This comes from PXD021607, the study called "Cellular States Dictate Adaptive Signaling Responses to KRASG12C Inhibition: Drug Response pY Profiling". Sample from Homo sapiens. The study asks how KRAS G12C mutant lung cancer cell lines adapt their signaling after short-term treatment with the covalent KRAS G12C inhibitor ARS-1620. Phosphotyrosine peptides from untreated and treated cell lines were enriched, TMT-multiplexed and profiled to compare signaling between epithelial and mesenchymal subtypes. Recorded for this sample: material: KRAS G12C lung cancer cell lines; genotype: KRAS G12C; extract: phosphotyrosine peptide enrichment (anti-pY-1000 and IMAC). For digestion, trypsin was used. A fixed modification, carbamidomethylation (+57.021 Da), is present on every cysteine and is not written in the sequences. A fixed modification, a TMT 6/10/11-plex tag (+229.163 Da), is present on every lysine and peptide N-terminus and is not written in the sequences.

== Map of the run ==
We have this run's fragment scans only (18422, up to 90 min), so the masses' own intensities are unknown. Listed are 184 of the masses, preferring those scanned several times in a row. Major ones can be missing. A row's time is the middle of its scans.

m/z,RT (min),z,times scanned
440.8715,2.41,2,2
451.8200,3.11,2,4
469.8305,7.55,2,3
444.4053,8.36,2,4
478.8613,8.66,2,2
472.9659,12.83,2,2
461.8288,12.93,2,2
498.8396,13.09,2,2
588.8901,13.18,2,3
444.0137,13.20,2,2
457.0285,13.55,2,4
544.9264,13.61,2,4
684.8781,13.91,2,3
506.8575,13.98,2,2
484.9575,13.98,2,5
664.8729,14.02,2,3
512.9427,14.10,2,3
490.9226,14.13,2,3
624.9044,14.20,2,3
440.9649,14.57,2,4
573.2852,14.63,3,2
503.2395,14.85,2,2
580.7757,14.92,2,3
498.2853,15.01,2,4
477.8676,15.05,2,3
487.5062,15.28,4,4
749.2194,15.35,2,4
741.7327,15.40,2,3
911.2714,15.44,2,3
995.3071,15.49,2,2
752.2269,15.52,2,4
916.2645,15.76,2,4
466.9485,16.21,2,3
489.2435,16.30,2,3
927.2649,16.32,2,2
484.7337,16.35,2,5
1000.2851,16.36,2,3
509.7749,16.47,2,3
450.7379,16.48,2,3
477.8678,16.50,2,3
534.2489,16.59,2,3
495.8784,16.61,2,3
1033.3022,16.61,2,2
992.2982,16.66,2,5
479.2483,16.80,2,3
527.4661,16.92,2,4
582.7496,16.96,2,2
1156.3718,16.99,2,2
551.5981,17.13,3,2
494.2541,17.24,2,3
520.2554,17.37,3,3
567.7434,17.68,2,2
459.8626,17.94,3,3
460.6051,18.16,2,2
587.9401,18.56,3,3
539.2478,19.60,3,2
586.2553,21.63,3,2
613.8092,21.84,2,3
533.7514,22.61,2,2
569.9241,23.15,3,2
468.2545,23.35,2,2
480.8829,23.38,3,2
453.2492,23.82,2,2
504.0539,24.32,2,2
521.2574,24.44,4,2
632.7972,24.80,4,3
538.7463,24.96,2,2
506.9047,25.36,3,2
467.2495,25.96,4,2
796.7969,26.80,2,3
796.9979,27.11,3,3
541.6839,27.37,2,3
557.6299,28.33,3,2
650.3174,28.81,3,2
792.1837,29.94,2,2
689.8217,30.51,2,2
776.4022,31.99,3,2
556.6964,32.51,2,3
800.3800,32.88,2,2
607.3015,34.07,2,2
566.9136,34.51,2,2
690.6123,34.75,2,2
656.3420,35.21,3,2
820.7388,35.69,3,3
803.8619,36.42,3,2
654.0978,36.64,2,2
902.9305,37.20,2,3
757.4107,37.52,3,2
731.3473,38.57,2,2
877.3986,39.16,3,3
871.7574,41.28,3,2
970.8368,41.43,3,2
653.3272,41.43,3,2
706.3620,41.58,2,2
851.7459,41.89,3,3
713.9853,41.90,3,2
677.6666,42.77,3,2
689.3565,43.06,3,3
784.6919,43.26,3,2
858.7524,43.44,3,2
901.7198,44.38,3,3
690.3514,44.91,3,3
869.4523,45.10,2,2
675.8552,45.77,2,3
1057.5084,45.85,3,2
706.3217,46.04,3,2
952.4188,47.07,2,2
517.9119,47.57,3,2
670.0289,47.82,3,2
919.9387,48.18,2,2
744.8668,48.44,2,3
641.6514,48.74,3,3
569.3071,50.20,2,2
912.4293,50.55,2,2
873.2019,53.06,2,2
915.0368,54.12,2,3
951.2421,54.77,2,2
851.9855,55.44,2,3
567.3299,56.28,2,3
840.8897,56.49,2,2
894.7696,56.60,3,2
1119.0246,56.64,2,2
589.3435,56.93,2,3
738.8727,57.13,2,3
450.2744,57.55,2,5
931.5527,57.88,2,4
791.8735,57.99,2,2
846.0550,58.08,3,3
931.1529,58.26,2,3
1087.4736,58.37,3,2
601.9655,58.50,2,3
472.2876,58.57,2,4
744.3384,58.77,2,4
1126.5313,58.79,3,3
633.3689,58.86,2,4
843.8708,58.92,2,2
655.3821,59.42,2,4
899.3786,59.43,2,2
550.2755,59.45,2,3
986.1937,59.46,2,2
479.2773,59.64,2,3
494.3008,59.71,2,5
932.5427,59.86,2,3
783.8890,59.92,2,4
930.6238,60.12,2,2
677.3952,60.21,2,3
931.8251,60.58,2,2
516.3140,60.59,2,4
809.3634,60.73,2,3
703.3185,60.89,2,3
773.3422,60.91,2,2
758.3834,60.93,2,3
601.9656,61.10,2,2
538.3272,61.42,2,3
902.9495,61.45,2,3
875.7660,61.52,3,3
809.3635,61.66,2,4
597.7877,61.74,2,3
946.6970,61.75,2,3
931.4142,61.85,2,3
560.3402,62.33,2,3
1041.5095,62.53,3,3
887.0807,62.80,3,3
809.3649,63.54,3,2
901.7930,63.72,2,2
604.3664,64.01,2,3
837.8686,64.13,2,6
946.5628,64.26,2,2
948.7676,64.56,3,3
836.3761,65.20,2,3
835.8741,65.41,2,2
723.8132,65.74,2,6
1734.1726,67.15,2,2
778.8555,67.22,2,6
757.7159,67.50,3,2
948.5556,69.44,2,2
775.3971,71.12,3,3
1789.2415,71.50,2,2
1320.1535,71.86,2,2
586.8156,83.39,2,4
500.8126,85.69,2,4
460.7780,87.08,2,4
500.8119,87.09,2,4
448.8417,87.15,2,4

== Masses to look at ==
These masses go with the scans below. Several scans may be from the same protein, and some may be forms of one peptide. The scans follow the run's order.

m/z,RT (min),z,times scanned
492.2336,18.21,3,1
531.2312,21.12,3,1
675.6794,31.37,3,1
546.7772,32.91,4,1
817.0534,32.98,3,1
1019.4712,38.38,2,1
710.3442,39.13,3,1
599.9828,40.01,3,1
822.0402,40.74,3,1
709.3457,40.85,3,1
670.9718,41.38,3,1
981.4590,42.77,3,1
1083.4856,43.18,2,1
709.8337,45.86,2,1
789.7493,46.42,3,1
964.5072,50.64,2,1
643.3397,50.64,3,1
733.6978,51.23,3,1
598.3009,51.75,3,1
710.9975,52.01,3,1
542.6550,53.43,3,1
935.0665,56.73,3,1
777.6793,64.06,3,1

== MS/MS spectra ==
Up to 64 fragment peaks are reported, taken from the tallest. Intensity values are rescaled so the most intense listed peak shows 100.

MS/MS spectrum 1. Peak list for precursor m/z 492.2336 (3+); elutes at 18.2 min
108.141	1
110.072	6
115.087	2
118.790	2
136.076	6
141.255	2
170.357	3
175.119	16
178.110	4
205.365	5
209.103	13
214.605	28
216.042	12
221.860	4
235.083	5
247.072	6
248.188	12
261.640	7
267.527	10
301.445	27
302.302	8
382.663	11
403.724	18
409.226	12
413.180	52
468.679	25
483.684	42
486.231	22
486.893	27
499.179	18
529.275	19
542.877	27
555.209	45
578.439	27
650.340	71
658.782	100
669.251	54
Explained peaks: [(175.119, "y1 +R"), (555.209, "y3 +HY[Phospho]"), (669.251, "y4 +N"), (413.180, "y5++ +R"), (650.340, "b4"), (403.724, "b5++ +R"), (529.275, "b7++ +NH"), (486.231, "precursor-H2O+++"), (110.072, "immonium H"), (136.076, "immonium Y"), (216.042, "immonium Y(ph)")]
Possible identities:
1) YAADRNHY[Phospho]R [good]

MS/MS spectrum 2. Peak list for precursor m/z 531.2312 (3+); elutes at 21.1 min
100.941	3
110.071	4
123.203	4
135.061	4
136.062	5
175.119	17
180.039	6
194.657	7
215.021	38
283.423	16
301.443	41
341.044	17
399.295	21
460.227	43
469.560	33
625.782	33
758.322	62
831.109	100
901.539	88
Explained peaks: none made
Possible identities: none found

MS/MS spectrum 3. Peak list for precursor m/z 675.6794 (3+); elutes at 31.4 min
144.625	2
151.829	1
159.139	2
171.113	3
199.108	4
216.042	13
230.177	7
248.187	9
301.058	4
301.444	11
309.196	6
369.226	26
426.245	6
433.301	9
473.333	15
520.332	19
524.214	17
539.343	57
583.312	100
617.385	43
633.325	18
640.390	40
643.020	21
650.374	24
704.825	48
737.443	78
Explained peaks: [(433.301, "y2 +GK"), (520.332, "y3 +S"), (617.385, "y4 +P"), (309.196, "y4++"), (583.312, "b8++"), (704.825, "b9++ +Y[Phospho]"), (643.020, "precursor-H3PO4+++"), (171.113, "int. LG"), (216.042, "immonium Y(ph)")]
Possible identities:
1) HRLDLGEDY[Phospho]PSGK [tentative]

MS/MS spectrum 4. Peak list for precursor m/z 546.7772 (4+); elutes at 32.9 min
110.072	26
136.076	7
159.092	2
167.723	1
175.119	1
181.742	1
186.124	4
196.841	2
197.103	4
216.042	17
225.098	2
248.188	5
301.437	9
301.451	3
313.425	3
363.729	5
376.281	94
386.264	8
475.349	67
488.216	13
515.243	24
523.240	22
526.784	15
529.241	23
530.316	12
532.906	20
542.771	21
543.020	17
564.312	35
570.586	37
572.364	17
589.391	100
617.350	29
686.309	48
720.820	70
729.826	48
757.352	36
Explained peaks: [(376.281, "y1 +K"), (475.349, "y2 +V"), (589.391, "y3 +N"), (363.729, "y4++ +H"), (564.312, "y7++ +WQS"), (386.264, "b2 +GV"), (757.352, "b4 +Y[Phospho]Q"), (529.241, "b6++ +YH"), (686.309, "b8++ +WQ"), (729.826, "b9++ +S"), (570.586, "b11+++ +HN"), (572.364, "y3-NH3"), (720.820, "b9-H2O++"), (197.103, "int. SH-CO"), (225.098, "int. SH"), (110.072, "immonium H"), (136.076, "immonium Y"), (159.092, "immonium W"), (216.042, "immonium Y(ph)")]
Possible identities:
1) GVY[Phospho]QYHWQSHNVK [firm]

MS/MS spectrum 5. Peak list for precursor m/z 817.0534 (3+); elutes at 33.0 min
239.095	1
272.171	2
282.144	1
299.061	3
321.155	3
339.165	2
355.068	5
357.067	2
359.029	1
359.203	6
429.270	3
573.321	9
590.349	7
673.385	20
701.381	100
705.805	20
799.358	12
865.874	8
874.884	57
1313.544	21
Explained peaks: [(272.171, "y2 +PR"), (359.203, "y3 +S"), (1313.544, "y12"), (705.805, "y13++ +P"), (874.884, "y17++"), (429.270, "b3 +AGA"), (573.321, "b5 +SG"), (701.381, "b6 +Q"), (865.874, "y17-H2O++"), (673.385, "a6"), (282.144, "int. PPS"), (339.165, "int. PPSG")]
Possible identities:
1) AGASGQPPSGPPGTGNEY[Phospho]GVSPR [good]

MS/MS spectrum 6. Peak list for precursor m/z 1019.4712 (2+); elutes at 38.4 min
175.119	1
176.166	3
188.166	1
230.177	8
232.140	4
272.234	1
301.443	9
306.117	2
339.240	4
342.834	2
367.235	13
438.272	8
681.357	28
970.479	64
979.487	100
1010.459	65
Explained peaks: [(175.119, "y1 +R"), (232.140, "y2 +G"), (367.235, "b1 +H"), (438.272, "b2 +A"), (681.357, "b4 +QD"), (339.240, "a1"), (970.479, "precursor-H3PO4++"), (1010.459, "precursor-H2O++")]
Possible identities:
1) HAQDY[Phospho]VLTYNYEGR [tentative]
2) HAQDYVLTY[Phospho]NYEGR [speculative]
3) HAQDYVLTYNY[Phospho]EGR [speculative]

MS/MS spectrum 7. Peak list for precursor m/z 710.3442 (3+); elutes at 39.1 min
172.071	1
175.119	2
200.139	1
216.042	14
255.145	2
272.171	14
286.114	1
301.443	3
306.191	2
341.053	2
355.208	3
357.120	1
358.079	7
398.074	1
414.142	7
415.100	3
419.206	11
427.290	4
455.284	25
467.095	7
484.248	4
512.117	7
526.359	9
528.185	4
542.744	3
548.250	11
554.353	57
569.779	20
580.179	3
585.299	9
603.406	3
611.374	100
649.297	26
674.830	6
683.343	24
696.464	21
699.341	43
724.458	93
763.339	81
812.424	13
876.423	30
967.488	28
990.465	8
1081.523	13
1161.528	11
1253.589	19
Explained peaks: [(175.119, "y1 +R"), (272.171, "y2 +P"), (419.206, "y3 +M[Oxidation]"), (548.250, "y4 +E"), (649.297, "y5 +T"), (763.339, "y6 +N"), (876.423, "y7 +I"), (990.465, "y8 +N"), (554.353, "b4"), (255.145, "y2-NH3"), (355.208, "y3-CH4SO"), (484.248, "y4-CH4SO"), (585.299, "y5-CH4SO"), (699.341, "y6-CH4SO"), (812.424, "y7-CH4SO"), (526.359, "a4"), (414.142, "int. GIY[Phospho]"), (528.185, "int. GIY[Phospho]N"), (216.042, "immonium Y(ph)")]
Possible identities:
1) PAVGIY[Phospho]NDNINTEM[Oxidation]PR [good]

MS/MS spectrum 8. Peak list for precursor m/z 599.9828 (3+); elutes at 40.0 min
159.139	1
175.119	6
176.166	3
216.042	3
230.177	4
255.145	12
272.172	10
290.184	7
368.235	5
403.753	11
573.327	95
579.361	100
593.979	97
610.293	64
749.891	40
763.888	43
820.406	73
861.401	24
Explained peaks: [(175.119, "y1 +R"), (272.172, "y2 +P"), (579.361, "y5 +PPL"), (290.184, "y5++"), (368.235, "y6++ +R"), (403.753, "y7++ +A"), (861.401, "b5"), (610.293, "b8++ +MAR"), (763.888, "b11++ +PPL"), (255.145, "y2-NH3"), (593.979, "precursor-H2O+++"), (216.042, "immonium Y(ph)")]
Possible identities:
1) SLY[Phospho]TSMARPPLPR [good]

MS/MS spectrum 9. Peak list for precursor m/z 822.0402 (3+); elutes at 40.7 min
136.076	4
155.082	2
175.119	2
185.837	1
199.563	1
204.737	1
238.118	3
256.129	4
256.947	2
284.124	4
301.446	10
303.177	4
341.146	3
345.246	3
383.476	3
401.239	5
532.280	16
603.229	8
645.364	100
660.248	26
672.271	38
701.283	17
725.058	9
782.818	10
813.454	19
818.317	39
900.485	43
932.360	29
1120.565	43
Explained peaks: [(175.119, "y1 +R"), (303.177, "y2 +Q"), (603.229, "y4 +GY[Phospho]"), (660.248, "y5 +G"), (818.317, "y7 +GT"), (932.360, "y8 +N"), (672.271, "y12++"), (401.239, "b2 +NG"), (532.280, "b3 +M"), (645.364, "b4 +L"), (813.454, "b6 +PA"), (900.485, "b7 +S"), (1120.565, "b9 +YG"), (155.082, "int. GP"), (238.118, "int. PAS-H2O"), (256.129, "int. PAS"), (284.124, "int. PGE"), (341.146, "int. GPGE"), (136.076, "immonium Y")]
Possible identities:
1) NGMLPASYGPGEQNGTGGY[Phospho]QR isolated at M+1 [firm]

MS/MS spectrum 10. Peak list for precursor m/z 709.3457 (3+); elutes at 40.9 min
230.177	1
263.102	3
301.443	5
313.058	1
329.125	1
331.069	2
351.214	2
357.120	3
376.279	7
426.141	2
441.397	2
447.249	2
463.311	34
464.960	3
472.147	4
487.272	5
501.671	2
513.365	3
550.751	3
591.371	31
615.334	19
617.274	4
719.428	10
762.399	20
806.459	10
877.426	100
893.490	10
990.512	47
Explained peaks: [(376.279, "y1 +K"), (463.311, "y2 +S"), (591.371, "y3 +Q"), (719.428, "y4 +Q"), (806.459, "y5 +S"), (893.490, "y6 +S"), (447.249, "y6++"), (487.272, "b3 +AAD"), (615.334, "b4 +Q"), (762.399, "b5 +F"), (877.426, "b6 +D"), (990.512, "b7 +I"), (351.214, "y4-H2O++"), (263.102, "int. FD"), (313.058, "int. Y[Phospho]S-H2O"), (329.125, "int. IY[Phospho]-CO"), (331.069, "int. Y[Phospho]S"), (357.120, "int. IY[Phospho]"), (472.147, "int. DIY[Phospho]")]
Possible identities:
1) AADQFDIY[Phospho]SSQQSK [firm]

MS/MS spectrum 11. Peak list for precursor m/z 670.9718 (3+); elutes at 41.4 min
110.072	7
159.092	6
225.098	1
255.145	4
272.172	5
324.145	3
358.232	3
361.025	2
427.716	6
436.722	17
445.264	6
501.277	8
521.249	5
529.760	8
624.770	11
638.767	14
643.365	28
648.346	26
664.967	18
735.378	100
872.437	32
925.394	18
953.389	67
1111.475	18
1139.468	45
Explained peaks: [(272.172, "y2 +PR"), (501.277, "y4 +TQ"), (648.346, "y5 +F"), (735.378, "y6 +S"), (872.437, "y7 +H"), (436.722, "y7++"), (529.760, "y8++ +W"), (953.389, "b5"), (1139.468, "b6 +W"), (638.767, "b7++ +H"), (255.145, "y2-NH3"), (427.716, "y7-H2O++"), (521.249, "y8-NH3++"), (925.394, "a5"), (1111.475, "a6"), (664.967, "precursor-H2O+++"), (225.098, "int. HS"), (324.145, "int. WH"), (110.072, "immonium H"), (159.092, "immonium W")]
Possible identities:
1) Y[Phospho]TYSEWHSFTQPR [fair]
2) YTY[Phospho]SEWHSFTQPR [speculative]

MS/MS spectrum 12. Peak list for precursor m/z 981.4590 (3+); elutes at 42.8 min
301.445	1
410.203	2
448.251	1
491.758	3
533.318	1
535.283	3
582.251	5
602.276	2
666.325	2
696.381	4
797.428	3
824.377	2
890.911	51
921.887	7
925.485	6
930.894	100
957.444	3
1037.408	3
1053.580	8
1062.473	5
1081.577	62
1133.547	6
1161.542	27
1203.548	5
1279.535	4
Explained peaks: [(448.251, "y4"), (535.283, "y5 +S"), (666.325, "y6 +M"), (1037.408, "y8 +Y[Phospho]Q"), (1279.535, "y10 +LE"), (930.894, "y16++"), (533.318, "b3 +TTT"), (696.381, "b4 +Y"), (797.428, "b5 +T"), (925.485, "b6 +Q"), (1081.577, "b8 +GV"), (921.887, "y16-H2O++"), (1053.580, "a8"), (410.203, "int. PPSQ"), (582.251, "int. PPSQGD")]
Possible identities:
1) TTTYTQGVPPSQGDLEY[Phospho]QMSTTAR isolated at M+1 [good]

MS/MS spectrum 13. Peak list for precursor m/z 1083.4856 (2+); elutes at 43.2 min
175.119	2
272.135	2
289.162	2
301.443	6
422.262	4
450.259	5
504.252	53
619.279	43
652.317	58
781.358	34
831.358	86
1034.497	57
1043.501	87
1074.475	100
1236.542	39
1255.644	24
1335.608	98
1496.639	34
Explained peaks: [(175.119, "y1 +R"), (289.162, "y2 +N"), (504.252, "y4 +SQ"), (619.279, "y5 +D"), (831.358, "y7 +PD"), (450.259, "b2 +GY"), (652.317, "b4 +SD"), (781.358, "b5 +E"), (1236.542, "b8 +IY[Phospho]V"), (1335.608, "b9 +V"), (272.135, "y2-NH3"), (1496.639, "y12-H2O"), (422.262, "a2"), (1034.497, "precursor-H3PO4++"), (1074.475, "precursor-H2O++")]
Possible identities:
1) GYSDEIY[Phospho]VVPDDSQNR [firm]

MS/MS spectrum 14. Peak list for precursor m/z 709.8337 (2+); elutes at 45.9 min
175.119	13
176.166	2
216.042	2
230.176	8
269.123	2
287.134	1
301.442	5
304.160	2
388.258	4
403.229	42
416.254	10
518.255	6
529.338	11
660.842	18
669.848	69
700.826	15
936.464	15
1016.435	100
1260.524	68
Explained peaks: [(175.119, "y1 +R"), (304.160, "y2 +E"), (403.229, "y3 +V"), (518.255, "y4 +D"), (416.254, "b1 +W"), (529.338, "b2 +I"), (1016.435, "b5 +Y[Phospho]ED"), (287.134, "y2-NH3"), (388.258, "a1"), (660.842, "precursor-H3PO4++"), (700.826, "precursor-H2O++"), (216.042, "immonium Y(ph)")]
Possible identities:
1) WIY[Phospho]EDVER [firm]

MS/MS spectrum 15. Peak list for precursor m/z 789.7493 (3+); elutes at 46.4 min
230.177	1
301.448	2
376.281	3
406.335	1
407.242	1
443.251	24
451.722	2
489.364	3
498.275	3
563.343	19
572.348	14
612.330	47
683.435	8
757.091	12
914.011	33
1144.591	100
Explained peaks: [(376.281, "y1 +K"), (489.364, "y2 +L"), (1144.591, "y7"), (914.011, "y11++"), (498.275, "b5++"), (612.330, "b7++ +LD"), (443.251, "b3-H3PO4"), (563.343, "b7-H3PO4++"), (757.091, "precursor-H3PO4+++"), (683.435, "int. PKLD")]
Possible identities:
1) SGS[Phospho]PKLDPSEVY[Phospho]LK [fair]
2) S[Phospho]GSPKLDPSEVY[Phospho]LK [speculative]

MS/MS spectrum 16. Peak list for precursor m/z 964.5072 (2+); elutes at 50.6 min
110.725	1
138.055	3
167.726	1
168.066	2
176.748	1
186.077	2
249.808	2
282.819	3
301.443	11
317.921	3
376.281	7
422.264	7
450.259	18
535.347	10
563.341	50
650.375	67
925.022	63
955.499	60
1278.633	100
Explained peaks: [(376.281, "y1 +K"), (1278.633, "y8"), (450.259, "b2 +GY"), (563.341, "b3 +I"), (650.375, "b4 +S"), (422.264, "a2"), (535.347, "a3"), (955.499, "precursor-H2O++")]
Possible identities:
1) GYISPY[Phospho]FINTSK [fair]
2) GYISPYFINTS[Phospho]K [speculative]

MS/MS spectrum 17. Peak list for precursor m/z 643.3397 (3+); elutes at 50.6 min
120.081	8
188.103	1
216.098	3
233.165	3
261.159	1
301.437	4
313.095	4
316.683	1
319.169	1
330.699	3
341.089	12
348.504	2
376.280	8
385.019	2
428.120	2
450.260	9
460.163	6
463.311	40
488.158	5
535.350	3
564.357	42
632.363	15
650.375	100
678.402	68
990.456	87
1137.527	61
Explained peaks: [(376.280, "y1 +K"), (463.311, "y2 +S"), (564.357, "y3 +T"), (678.402, "y4 +N"), (450.260, "b2 +GY"), (650.375, "b4 +IS"), (990.456, "b6 +PY[Phospho]"), (1137.527, "b7 +F"), (330.699, "y4-H2O++"), (632.363, "b4-H2O"), (535.350, "a3"), (188.103, "int. NT-CO"), (216.098, "int. NT"), (233.165, "int. FI-CO"), (261.159, "int. FI"), (313.095, "int. PY[Phospho]-CO"), (341.089, "int. PY[Phospho]"), (428.120, "int. SPY[Phospho]"), (488.158, "int. PY[Phospho]F"), (120.081, "immonium F")]
Possible identities:
1) GYISPY[Phospho]FINTSK [firm]

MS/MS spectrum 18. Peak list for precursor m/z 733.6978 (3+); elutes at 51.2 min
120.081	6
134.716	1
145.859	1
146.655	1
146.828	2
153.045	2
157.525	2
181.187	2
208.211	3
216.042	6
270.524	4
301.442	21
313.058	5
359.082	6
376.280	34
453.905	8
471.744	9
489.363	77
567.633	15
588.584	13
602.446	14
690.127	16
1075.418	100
Explained peaks: [(376.280, "y1 +K"), (489.363, "y2 +I"), (602.446, "y3 +L"), (1075.418, "b7"), (120.081, "immonium F"), (216.042, "immonium Y(ph)")]
Possible identities:
1) EEADY[Phospho]SAFGTDTLIK isolated at M+1 [tentative]

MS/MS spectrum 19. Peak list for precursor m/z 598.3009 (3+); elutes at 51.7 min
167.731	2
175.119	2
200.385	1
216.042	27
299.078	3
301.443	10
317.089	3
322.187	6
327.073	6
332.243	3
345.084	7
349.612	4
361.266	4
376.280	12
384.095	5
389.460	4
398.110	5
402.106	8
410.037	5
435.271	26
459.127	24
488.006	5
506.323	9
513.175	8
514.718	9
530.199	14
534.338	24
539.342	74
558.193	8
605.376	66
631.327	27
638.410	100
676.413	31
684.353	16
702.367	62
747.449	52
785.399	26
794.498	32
Explained peaks: [(175.119, "y1 +R"), (322.187, "y2 +F"), (435.271, "y3 +L"), (534.338, "y4 +V"), (605.376, "y5 +A"), (676.413, "y6 +A"), (747.449, "y7 +A"), (631.327, "b4"), (702.367, "b5 +A"), (684.353, "b5-H2O"), (785.399, "b6-H2O"), (317.089, "int. TY[Phospho]-CO"), (327.073, "int. TY[Phospho]-H2O"), (345.084, "int. TY[Phospho]"), (216.042, "immonium Y(ph)")]
Possible identities:
1) NEGTATY[Phospho]AAAVLFR [fair]
2) NEGTAT[Phospho]YAAAVLFR [speculative]

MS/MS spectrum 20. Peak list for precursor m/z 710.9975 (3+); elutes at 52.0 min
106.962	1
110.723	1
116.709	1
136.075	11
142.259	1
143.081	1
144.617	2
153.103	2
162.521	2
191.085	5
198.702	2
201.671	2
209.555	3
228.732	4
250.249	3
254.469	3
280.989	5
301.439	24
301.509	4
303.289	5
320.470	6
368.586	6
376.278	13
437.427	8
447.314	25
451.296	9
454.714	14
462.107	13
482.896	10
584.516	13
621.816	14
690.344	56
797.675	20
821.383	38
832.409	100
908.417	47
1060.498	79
Explained peaks: [(376.278, "y1 +K"), (447.314, "y2 +A"), (690.344, "y3 +Y[Phospho]"), (821.383, "y4 +M"), (908.417, "y5 +S"), (454.714, "y5++"), (832.409, "b5"), (1060.498, "b7 +PM"), (462.107, "int. SMY[Phospho]"), (136.075, "immonium Y")]
Possible identities:
1) LMNEDPMYSMY[Phospho]AK [firm]

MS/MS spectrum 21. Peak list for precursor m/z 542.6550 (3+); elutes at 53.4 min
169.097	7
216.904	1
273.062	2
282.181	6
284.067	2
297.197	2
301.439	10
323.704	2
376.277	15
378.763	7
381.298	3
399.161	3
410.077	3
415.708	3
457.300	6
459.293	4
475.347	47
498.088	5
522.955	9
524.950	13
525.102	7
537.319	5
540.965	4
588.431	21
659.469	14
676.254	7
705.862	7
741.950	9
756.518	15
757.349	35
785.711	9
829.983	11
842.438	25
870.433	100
Explained peaks: [(376.277, "y1 +K"), (475.347, "y2 +V"), (588.431, "y3 +I"), (659.469, "y4 +A"), (756.518, "y5 +P"), (378.763, "y5++"), (457.300, "b2 +LN"), (757.349, "b4 +Y[Phospho]G"), (870.433, "b5 +I"), (842.438, "a5"), (169.097, "int. PA"), (282.181, "int. IPA")]
Possible identities:
1) LNY[Phospho]GIPAIVK [firm]

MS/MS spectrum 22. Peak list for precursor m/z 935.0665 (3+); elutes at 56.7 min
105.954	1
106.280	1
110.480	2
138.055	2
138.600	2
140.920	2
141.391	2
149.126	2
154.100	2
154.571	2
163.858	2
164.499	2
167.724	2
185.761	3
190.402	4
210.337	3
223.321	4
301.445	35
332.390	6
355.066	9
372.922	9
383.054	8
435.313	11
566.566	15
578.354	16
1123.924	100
Explained peaks: none made
Possible identities: unknown

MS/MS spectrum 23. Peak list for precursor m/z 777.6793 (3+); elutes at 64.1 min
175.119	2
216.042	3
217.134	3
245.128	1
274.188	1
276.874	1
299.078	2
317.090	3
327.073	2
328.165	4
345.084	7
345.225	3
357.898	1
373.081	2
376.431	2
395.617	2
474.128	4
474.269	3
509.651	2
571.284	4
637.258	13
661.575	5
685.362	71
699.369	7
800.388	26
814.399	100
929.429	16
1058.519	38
Explained peaks: [(175.119, "y1 +R"), (274.188, "y2 +V"), (345.225, "y3 +A"), (474.269, "y4 +E"), (685.362, "y6 +PN"), (800.388, "y7 +D"), (929.429, "y8 +E"), (637.258, "y10++ +TY[Phospho]"), (699.369, "b3 +IY[Phospho]I"), (814.399, "b4 +D"), (1058.519, "b6 +PF"), (571.284, "y5-NH3"), (217.134, "int. PF-CO"), (245.128, "int. PF"), (317.090, "int. TY[Phospho]-CO"), (327.073, "int. TY[Phospho]-H2O"), (345.084, "int. TY[Phospho]"), (373.081, "int. Y[Phospho]E"), (474.128, "int. TY[Phospho]E"), (216.042, "immonium Y(ph)")]
Possible identities:
1) IY[Phospho]IDPFTY[Phospho]EDPNEAVR [good]

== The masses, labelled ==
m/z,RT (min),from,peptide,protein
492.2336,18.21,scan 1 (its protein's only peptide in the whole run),YAADRNHY[Phospho]R,YBX1 (rests on one peptide)
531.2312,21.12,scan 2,unassigned,-
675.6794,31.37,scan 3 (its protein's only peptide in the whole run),HRLDLGEDY[Phospho]PSGK (uncertain),"DHX15, if the peptide is right (rests on one peptide)"
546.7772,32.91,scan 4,GVY[Phospho]QYHWQSHNVK,MYO1E
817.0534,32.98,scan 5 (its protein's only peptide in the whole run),AGASGQPPSGPPGTGNEY[Phospho]GVSPR,JCAD (rests on one peptide)
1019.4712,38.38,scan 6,HAQDY[Phospho]VLTYNYEGR (site uncertain),DSC2
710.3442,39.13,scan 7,PAVGIY[Phospho]NDNINTEM[Oxidation]PR,CDCP1
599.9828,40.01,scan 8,SLY[Phospho]TSMARPPLPR,MYO1E
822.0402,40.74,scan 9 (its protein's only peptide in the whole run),NGMLPASYGPGEQNGTGGY[Phospho]QR isolated at M+1,PLEKHA7 (rests on one peptide)
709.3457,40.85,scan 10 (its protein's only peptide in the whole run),AADQFDIY[Phospho]SSQQSK,C5orf24 (rests on one peptide)
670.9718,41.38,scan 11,Y[Phospho]TYSEWHSFTQPR (site uncertain),DSC2 (or a close relative)
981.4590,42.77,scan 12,TTTYTQGVPPSQGDLEY[Phospho]QMSTTAR isolated at M+1,JUP
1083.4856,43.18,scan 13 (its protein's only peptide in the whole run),GYSDEIY[Phospho]VVPDDSQNR,ARHGAP5 (rests on one peptide)
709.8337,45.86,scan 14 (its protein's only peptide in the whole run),WIY[Phospho]EDVER,CALU (rests on one peptide)
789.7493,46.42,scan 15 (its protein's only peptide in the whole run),SGS[Phospho]PKLDPSEVY[Phospho]LK (site uncertain),MAGI3 (rests on one peptide)
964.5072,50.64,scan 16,GYISPY[Phospho]FINTSK (site uncertain),HSPD1
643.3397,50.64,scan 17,GYISPY[Phospho]FINTSK,HSPD1
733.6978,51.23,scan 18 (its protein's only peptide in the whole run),EEADY[Phospho]SAFGTDTLIK isolated at M+1 (uncertain),"PARD6B, if the peptide is right (rests on one peptide)"
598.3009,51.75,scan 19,NEGTATY[Phospho]AAAVLFR (site uncertain),JUP
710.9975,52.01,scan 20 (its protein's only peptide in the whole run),LMNEDPMYSMY[Phospho]AK,STAM (rests on one peptide)
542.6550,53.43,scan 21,LNY[Phospho]GIPAIVK,JUP
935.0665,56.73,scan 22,unassigned,-
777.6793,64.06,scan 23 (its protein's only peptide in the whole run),IY[Phospho]IDPFTY[Phospho]EDPNEAVR,EPHB1 (or a close relative) (rests on one peptide)

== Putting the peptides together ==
- Scans 4 and 8: 2 peptides of Unconventional myosin-Ie (MYO1E, Q12965). These scans cover residues 5-17 and 987-999 of its 1108 residues.
- Scans 6 and 11: 2 peptides of Desmocollin-2 (DSC2, Q02487). These scans cover residues 821-833 and 849-862 of its 901 residues. 1 of the peptides could also come from a close relative.
- Scans 12, 19 and 21: 3 peptides of Junction plakoglobin (JUP, P14923). These scans cover residues 58-81, 478-487 and 638-651 of its 745 residues.